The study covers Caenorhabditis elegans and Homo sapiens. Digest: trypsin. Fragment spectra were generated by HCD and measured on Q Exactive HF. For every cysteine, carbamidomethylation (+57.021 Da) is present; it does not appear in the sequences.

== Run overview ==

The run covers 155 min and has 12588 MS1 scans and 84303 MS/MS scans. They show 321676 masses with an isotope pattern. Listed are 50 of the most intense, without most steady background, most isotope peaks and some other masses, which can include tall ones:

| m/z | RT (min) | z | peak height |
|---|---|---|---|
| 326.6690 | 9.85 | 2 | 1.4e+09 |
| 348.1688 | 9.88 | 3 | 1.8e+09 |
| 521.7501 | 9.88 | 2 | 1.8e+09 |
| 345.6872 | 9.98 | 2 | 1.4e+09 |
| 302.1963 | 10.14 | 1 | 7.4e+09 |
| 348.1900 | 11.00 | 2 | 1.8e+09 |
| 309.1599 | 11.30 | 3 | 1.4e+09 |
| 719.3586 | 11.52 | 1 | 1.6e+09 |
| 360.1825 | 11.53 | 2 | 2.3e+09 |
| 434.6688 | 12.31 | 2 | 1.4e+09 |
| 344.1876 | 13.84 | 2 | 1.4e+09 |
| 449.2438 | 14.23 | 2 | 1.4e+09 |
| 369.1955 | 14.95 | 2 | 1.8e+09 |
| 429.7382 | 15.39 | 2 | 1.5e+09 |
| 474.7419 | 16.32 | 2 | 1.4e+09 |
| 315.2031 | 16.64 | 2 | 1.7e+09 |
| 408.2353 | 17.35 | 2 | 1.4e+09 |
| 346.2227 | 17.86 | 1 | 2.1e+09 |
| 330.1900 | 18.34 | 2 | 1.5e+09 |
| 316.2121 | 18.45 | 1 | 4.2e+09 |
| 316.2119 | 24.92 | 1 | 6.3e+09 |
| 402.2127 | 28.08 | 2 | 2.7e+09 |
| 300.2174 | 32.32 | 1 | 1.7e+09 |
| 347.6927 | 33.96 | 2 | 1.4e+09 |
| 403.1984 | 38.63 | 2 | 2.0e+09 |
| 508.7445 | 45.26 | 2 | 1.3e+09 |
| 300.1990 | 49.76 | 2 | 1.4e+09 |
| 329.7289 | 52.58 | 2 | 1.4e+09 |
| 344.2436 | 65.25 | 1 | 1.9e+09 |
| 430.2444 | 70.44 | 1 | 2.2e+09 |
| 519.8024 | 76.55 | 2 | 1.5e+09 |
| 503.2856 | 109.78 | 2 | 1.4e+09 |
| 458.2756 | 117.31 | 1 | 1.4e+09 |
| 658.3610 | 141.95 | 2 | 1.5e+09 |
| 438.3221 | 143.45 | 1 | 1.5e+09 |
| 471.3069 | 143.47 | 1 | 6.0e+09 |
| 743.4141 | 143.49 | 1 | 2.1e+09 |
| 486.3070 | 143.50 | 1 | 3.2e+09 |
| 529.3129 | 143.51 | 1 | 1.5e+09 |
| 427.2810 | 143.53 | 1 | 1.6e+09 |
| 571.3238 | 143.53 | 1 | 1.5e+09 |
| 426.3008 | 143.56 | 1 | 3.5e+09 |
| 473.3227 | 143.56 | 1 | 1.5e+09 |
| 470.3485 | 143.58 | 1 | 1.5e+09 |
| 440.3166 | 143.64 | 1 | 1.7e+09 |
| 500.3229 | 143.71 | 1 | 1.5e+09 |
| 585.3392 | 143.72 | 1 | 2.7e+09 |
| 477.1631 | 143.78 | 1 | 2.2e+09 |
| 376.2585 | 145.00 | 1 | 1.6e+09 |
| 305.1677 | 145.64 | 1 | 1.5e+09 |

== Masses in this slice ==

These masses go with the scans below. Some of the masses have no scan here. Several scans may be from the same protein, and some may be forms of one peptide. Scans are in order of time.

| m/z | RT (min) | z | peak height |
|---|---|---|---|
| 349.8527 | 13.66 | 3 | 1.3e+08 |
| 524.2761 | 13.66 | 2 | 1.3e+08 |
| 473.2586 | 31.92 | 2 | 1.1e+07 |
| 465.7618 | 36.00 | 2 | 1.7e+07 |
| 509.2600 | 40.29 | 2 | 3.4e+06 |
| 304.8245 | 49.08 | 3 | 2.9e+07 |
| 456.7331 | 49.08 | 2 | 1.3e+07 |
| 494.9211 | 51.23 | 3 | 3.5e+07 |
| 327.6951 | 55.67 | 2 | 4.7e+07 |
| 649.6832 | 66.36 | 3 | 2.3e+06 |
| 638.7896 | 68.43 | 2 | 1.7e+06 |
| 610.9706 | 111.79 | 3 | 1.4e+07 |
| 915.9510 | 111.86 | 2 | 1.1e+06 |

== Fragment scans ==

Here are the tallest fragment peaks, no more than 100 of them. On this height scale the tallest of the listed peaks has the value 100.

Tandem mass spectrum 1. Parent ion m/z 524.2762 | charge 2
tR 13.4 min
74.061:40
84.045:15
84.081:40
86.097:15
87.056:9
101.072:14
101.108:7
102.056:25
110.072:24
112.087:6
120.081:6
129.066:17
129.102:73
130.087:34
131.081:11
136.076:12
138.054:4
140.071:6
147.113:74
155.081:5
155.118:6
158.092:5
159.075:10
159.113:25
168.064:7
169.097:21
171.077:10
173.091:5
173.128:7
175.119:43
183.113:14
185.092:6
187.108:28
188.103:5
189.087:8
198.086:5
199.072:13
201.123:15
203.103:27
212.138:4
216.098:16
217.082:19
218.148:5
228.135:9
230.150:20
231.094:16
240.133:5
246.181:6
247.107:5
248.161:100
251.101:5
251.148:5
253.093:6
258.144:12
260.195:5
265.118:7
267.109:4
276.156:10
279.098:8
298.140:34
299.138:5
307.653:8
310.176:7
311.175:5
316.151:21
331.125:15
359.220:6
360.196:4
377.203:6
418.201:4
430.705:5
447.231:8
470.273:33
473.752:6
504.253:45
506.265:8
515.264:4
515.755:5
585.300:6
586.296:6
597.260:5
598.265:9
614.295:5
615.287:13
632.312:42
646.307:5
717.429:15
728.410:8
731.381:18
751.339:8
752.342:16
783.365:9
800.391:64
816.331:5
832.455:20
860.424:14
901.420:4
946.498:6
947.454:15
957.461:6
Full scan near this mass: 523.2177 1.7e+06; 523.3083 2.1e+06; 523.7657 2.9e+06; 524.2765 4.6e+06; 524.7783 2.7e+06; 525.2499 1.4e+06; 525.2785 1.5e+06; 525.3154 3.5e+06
Plausible peptides: {"TNDVRVDTK": "99%"}
What each peak is: {"147.113": "y_1", "248.161": "y_2", "717.429": "y_6", "359.220": "y_6^2", "832.455": "y_7", "946.498": "y_8", "473.752": "y_8^2", "216.098": "b_2", "331.125": "b_3", "586.296": "b_5", "800.391": "b_7", "129.102": "y_1-H2O", "130.087": "y_1-NH3", "230.150": "y_2-H2O", "198.086": "b_2-H2O", "199.072": "b_2-NH3", "783.365": "b_7-NH3", "74.061": "a_1", "188.103": "a_2", "470.273": "DVRV internal", "84.081": "imm(K-NH3)", "87.056": "imm(N)", "101.108": "imm(K)", "112.087": "imm(R-NH3)"}
Further peaks fit a co-eluting peptide: VSEVQGSANR, charge 2, m/z 523.77; its peaks: y_1 175.119, b_2 187.108, b_3 316.151, y_4 447.231, y_5 504.253, y_6 632.312, y_7 731.381, y_8 860.424, y_9 947.454

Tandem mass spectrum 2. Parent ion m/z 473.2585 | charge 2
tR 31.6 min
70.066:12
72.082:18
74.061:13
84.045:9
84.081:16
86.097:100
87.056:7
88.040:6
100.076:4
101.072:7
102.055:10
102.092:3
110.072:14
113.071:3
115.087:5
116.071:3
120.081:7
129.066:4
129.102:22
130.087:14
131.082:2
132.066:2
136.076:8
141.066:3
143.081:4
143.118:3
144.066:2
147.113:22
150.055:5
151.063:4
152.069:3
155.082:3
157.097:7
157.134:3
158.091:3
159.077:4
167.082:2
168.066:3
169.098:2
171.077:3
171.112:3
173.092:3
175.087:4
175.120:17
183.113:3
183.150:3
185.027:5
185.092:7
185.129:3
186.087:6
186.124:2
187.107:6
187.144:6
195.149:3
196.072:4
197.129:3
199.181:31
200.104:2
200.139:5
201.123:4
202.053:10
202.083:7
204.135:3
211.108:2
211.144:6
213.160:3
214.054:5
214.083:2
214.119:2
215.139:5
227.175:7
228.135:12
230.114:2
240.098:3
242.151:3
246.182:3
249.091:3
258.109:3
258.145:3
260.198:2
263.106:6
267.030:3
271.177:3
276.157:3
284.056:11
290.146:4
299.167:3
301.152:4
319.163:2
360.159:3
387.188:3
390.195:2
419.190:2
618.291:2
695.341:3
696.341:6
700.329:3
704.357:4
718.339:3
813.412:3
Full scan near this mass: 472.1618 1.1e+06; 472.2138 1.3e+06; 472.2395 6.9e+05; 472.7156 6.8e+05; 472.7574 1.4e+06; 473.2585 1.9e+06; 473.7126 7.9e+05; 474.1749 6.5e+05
Plausible peptides: not identified

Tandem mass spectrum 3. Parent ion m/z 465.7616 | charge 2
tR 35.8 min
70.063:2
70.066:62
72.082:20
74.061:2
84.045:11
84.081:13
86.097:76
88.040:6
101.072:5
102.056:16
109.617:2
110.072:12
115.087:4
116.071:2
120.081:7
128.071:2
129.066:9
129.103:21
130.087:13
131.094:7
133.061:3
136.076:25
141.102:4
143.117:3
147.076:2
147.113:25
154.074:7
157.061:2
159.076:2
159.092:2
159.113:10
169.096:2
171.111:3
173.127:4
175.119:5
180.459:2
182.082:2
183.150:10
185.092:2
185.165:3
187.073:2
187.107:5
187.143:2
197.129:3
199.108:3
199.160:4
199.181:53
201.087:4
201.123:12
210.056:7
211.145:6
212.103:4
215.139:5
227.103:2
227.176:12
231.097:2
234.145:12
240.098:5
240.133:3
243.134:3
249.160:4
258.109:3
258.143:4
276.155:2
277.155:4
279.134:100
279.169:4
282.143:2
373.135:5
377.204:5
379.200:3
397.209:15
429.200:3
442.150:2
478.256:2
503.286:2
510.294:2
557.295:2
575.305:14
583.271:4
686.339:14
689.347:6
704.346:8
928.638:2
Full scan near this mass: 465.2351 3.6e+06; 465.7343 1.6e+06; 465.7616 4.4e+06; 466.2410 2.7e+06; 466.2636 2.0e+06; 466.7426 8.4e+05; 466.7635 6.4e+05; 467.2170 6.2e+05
Plausible peptides: {"LIEPTTEK": "99%"}
What each peak is: {"147.113": "y_1", "276.155": "y_2", "377.204": "y_3", "478.256": "y_4", "575.305": "y_5", "704.346": "y_6", "227.176": "b_2", "129.103": "y_1-H2O", "130.087": "y_1-NH3", "258.143": "y_2-H2O", "557.295": "y_5-H2O", "686.339": "y_6-H2O", "199.181": "a_2", "429.200": "EPTT internal", "70.066": "imm(P)", "74.061": "imm(T)", "84.045": "imm(E-H2O)", "84.081": "imm(K-NH3)", "86.097": "imm(L/I)", "102.056": "imm(E)"}

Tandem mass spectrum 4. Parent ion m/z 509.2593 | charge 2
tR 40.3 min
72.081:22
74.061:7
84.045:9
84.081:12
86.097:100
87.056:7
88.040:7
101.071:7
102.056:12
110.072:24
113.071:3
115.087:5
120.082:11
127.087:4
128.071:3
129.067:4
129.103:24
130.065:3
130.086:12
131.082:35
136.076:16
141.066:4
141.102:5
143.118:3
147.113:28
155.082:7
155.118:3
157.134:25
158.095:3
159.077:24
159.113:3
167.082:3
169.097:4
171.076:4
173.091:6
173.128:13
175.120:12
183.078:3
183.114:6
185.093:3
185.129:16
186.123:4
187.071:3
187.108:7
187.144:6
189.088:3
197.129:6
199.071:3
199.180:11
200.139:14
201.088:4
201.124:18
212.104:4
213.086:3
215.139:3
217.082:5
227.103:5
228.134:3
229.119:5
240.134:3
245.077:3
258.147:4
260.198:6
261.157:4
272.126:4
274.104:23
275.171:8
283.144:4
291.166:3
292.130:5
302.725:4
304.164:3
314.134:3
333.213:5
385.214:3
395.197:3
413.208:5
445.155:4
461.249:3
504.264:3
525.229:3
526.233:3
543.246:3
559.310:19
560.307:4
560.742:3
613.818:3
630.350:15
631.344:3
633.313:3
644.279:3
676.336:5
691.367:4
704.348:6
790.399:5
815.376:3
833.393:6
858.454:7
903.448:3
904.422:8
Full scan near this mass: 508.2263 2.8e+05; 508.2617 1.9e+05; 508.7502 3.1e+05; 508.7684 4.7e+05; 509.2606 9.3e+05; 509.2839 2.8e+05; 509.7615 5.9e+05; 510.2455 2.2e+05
Plausible peptides: {"LAEAEDEIK": "99%"}
What each peak is: {"147.113": "y_1", "260.198": "y_2", "504.264": "y_4", "633.313": "y_5", "704.348": "y_6", "833.393": "y_7", "904.422": "y_8", "185.129": "b_2", "385.214": "b_4", "129.103": "y_1-H2O", "130.086": "y_1-NH3", "815.376": "y_7-H2O", "157.134": "a_2", "272.126": "AEA internal", "445.155": "EAED internal", "84.045": "imm(E-H2O)", "84.081": "imm(K-NH3)", "86.097": "imm(L/I)", "88.040": "imm(D)", "102.056": "imm(E)"}

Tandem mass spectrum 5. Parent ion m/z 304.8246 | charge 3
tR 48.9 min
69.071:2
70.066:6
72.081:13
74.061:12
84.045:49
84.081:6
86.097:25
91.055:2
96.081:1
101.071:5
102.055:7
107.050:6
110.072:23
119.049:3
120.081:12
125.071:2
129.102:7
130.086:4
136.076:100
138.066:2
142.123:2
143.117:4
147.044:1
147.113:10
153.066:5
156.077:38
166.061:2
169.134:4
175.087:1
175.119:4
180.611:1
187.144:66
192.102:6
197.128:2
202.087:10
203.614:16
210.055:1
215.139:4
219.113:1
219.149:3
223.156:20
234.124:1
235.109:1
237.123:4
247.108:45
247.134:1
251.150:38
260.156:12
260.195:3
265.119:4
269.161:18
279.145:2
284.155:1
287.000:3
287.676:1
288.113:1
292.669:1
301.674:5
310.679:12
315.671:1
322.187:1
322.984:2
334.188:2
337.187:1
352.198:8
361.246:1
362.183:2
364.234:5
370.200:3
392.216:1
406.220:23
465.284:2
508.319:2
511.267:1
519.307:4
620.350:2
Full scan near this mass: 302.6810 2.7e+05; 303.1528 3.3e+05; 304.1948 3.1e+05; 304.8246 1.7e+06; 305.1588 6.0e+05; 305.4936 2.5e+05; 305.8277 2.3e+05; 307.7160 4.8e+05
Plausible peptides: {"EYTIHIH": "99%"}
What each peak is: {"156.077": "y_1", "269.161": "y_2", "406.220": "y_3", "203.614": "y_3^2", "519.307": "y_4", "260.156": "y_4^2", "620.350": "y_5", "310.679": "y_5^2", "138.066": "y_1-H2O", "251.150": "y_2-H2O", "301.674": "y_5-H2O^2", "102.055": "a_1", "265.119": "a_2", "187.144": "TI-CO internal", "197.128": "TI-H2O internal", "215.139": "TI internal", "334.188": "TIH-H2O internal", "352.198": "TIH internal", "364.234": "IHI internal", "465.284": "TIHI internal", "74.061": "imm(T)", "84.045": "imm(E-H2O)", "86.097": "imm(L/I)", "110.072": "imm(H)", "136.076": "imm(Y)"}

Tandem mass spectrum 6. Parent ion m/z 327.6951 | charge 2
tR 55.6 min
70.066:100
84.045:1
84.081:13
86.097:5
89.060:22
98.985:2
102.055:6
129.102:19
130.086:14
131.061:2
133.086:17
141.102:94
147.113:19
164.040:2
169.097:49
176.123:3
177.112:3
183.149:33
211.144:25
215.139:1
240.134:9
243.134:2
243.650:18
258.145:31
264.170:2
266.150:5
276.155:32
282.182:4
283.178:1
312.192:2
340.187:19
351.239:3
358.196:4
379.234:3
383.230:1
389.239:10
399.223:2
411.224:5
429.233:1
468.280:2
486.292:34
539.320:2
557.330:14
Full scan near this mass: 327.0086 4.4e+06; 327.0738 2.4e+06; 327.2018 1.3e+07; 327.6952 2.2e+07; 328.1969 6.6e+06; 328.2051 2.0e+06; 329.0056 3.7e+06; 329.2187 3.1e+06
Plausible peptides: no reliable match

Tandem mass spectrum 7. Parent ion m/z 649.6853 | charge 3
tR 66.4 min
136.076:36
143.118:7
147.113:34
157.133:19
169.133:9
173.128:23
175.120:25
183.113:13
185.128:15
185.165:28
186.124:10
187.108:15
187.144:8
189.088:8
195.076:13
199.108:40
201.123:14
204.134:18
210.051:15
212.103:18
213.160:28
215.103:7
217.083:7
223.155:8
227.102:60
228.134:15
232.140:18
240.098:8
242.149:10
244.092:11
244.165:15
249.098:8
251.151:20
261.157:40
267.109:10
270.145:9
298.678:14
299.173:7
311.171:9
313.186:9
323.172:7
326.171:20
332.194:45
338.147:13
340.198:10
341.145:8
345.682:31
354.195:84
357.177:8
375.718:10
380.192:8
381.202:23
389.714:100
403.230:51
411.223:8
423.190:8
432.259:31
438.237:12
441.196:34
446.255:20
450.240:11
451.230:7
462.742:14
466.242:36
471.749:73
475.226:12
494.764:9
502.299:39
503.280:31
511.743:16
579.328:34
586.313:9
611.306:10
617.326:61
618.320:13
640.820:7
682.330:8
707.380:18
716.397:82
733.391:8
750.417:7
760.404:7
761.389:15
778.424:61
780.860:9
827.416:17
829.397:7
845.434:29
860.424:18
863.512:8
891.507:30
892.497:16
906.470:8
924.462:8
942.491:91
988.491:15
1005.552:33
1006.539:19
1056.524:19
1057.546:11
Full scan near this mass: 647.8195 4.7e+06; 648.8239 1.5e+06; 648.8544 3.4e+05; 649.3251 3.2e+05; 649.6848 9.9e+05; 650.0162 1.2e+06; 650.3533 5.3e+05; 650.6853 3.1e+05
Plausible peptides: {"KAEHIQAINPEVDVAAGGK": "99%"}
What each peak is: {"147.113": "y_1", "204.134": "y_2", "261.157": "y_3", "332.194": "y_4", "403.230": "y_5", "502.299": "y_6", "617.326": "y_7", "716.397": "y_8", "845.434": "y_9", "942.491": "y_10", "471.749": "y_10^2", "1056.524": "y_11", "466.242": "b_4", "579.328": "b_5", "707.380": "b_6", "354.195": "b_6^2", "778.424": "b_7", "389.714": "b_7^2", "891.507": "b_8", "446.255": "b_8^2", "1005.552": "b_9", "503.280": "b_9^2", "186.124": "y_2-H2O", "187.108": "y_2-NH3", "827.416": "y_9-H2O", "462.742": "y_10-H2O^2", "183.113": "b_2-NH3", "311.171": "b_3-H2O", "345.682": "b_6-NH3^2", "760.404": "b_7-H2O", "761.389": "b_7-NH3", "381.202": "b_7-NH3^2", "494.764": "b_9-NH3^2", "863.512": "a_8", "157.133": "AI-CO internal", "185.128": "AI internal", "199.108": "PE-CO internal", "212.103": "NP internal", "215.103": "VD internal", "223.155": "HI-CO internal", "227.102": "PE internal", "228.134": "IN internal", "242.149": "IQ internal", "249.098": "EH-H2O internal", "251.151": "HI internal", "267.109": "EH internal", "299.173": "AIN internal", "313.186": "IQA internal", "326.171": "PEV internal", "338.147": "AEH internal", "341.145": "NPE internal", "357.177": "DVAA internal", "380.192": "EHI internal", "441.196": "PEVD internal", "451.230": "AEHI internal", "611.306": "PEVDVA internal"}

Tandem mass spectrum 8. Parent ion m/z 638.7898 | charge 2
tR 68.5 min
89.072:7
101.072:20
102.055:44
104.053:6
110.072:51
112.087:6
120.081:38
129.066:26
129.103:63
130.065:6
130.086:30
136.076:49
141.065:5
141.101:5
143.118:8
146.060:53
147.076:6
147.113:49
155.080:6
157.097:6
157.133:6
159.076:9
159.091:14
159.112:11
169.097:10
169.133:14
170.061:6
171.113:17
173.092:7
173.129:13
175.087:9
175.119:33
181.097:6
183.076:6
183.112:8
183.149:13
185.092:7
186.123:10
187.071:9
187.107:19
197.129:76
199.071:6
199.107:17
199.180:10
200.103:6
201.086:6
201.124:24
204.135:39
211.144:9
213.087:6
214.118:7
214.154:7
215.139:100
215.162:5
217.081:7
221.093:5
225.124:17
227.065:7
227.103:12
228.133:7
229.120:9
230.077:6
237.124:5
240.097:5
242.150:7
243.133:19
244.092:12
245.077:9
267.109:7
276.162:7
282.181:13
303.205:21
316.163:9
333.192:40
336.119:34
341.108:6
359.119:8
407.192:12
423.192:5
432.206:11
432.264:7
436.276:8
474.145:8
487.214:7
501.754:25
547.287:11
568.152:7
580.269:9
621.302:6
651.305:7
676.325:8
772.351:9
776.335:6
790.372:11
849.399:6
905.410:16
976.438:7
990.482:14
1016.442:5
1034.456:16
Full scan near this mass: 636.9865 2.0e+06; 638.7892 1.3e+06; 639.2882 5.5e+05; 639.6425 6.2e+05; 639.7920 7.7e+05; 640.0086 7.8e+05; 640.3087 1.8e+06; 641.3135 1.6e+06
Plausible peptides: {"EIEDNEDVWK": "99%"}
What each peak is: {"147.113": "y_1", "333.192": "y_2", "432.264": "y_3", "547.287": "y_4", "676.325": "y_5", "790.372": "y_6", "905.410": "y_7", "1034.456": "y_8", "243.133": "b_2", "129.103": "y_1-H2O", "130.086": "y_1-NH3", "316.163": "y_2-NH3", "772.351": "y_6-H2O", "1016.442": "y_8-H2O", "225.124": "b_2-H2O", "102.055": "a_1", "215.139": "a_2", "341.108": "EDN-H2O internal", "359.119": "EDN internal", "474.145": "DNED internal", "159.091": "imm(W)"}

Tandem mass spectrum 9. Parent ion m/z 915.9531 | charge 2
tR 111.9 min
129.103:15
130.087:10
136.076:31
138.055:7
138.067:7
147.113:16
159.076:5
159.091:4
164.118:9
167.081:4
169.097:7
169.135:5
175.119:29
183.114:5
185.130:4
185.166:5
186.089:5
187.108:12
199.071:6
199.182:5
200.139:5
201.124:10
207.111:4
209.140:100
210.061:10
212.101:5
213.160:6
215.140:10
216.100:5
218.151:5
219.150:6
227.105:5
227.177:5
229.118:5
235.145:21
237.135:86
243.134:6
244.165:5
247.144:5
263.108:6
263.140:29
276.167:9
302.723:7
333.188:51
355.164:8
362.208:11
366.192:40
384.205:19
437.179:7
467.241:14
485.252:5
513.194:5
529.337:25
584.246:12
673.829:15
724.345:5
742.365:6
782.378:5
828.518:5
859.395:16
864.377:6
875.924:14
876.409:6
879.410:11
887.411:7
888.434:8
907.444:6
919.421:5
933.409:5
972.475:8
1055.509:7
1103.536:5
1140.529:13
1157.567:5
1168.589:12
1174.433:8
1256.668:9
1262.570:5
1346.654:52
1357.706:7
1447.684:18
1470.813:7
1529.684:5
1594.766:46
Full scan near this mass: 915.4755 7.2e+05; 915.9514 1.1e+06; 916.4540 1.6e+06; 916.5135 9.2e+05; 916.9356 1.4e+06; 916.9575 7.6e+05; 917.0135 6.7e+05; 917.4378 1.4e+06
Plausible peptides: {"HVFTPEQLHFFDGTR": "99%"}
What each peak is: {"175.119": "y_1", "276.167": "y_2", "333.188": "y_3", "879.410": "y_7", "1346.654": "y_11", "673.829": "y_11^2", "1594.766": "y_13", "237.135": "b_2", "384.205": "b_3", "485.252": "b_4", "1103.536": "y_9-NH3", "366.192": "b_3-H2O", "467.241": "b_4-H2O", "209.140": "a_2", "907.444": "parent-NH3^2", "159.076": "GT internal", "219.150": "VF-CO internal", "247.144": "VF internal", "355.164": "PEQ internal"}

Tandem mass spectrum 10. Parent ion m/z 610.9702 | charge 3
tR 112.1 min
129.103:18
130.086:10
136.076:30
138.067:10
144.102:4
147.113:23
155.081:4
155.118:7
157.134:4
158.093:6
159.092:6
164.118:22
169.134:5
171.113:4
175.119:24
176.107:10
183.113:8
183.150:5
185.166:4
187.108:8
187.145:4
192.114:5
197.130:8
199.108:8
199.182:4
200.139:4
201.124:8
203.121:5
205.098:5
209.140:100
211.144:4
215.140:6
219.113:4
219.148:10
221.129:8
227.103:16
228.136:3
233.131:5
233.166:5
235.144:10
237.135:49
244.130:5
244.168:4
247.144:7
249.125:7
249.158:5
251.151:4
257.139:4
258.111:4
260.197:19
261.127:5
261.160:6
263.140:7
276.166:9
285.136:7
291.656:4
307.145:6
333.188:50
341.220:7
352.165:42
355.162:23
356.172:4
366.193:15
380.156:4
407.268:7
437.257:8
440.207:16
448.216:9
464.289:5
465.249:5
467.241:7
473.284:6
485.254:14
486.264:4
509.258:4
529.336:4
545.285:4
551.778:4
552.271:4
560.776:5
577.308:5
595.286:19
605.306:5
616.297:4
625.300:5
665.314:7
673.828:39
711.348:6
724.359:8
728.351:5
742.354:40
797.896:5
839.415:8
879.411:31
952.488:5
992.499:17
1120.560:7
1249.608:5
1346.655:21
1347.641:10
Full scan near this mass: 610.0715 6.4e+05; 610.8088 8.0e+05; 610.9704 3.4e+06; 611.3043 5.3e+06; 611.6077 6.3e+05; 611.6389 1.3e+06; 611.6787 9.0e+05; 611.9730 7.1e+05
The same neutral mass as scan 9, at another charge and at about the same time. Shared peaks include that scan's b_2, b_4, y_1, y_2, y_3, y_7, y_11 and y_11^2.
Plausible peptides: {"HVFTPEQLHFFDGTR": "99%"}
What each peak is: {"175.119": "y_1", "276.166": "y_2", "333.188": "y_3", "448.216": "y_4", "595.286": "y_5", "742.354": "y_6", "879.411": "y_7", "440.207": "y_7^2", "992.499": "y_8", "1120.560": "y_9", "560.776": "y_9^2", "1249.608": "y_10", "625.300": "y_10^2", "1346.655": "y_11", "673.828": "y_11^2", "724.359": "y_12^2", "797.896": "y_13^2", "237.135": "b_2", "485.254": "b_4", "291.656": "b_5^2", "711.348": "b_6", "356.172": "b_6^2", "839.415": "b_7", "952.488": "b_8", "545.285": "b_9^2", "158.093": "y_1-NH3", "551.778": "y_9-H2O^2", "552.271": "y_9-NH3^2", "616.297": "y_10-H2O^2", "665.314": "y_11-NH3^2", "366.193": "b_3-H2O", "467.241": "b_4-H2O", "209.140": "a_2", "171.113": "TP-CO internal", "199.108": "TP internal", "219.148": "VF-CO internal", "221.129": "FT-CO internal", "227.103": "PE internal", "247.144": "VF internal", "249.125": "FT internal", "251.151": "LH internal", "257.139": "HF-CO internal", "258.111": "EQ internal", "285.136": "HF internal", "355.162": "PEQ internal", "605.306": "PEQLH internal"}

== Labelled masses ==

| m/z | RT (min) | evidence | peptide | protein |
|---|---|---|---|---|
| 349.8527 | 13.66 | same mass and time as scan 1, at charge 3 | TNDVRVDTK | rpl-31 |
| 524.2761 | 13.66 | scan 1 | TNDVRVDTK | rpl-31 |
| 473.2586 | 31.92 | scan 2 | unknown | - |
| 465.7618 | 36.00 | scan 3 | LIEPTTEK | tag-131 |
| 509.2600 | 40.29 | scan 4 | LAEAEDEIK | eea-1 |
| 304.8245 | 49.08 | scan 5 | EYTIHIH | rpl-31 |
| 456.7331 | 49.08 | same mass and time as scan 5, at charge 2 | EYTIHIH | rpl-31 |
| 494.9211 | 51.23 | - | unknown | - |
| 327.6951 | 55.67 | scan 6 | unknown | - |
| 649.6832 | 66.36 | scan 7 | KAEHIQAINPEVDVAAGGK | tag-131 |
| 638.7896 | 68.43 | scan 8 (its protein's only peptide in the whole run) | EIEDNEDVWK | cfp-1 (rests on one peptide) |
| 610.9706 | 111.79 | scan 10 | HVFTPEQLHFFDGTR | tag-131 |
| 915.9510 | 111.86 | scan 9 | HVFTPEQLHFFDGTR | tag-131 |

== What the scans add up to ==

- Scans 1 and 5: 2 peptides of Large ribosomal subunit protein eL31 (rpl-31, Q9U332). These scans cover residues 20-26 and 55-63 of its 122 residues.
- Scans 3, 7, 9 and 10: 3 peptides of Neuferricin homolog (tag-131, Q9XXA7). These scans cover residues 80-113 and 269-276 of its 326 residues.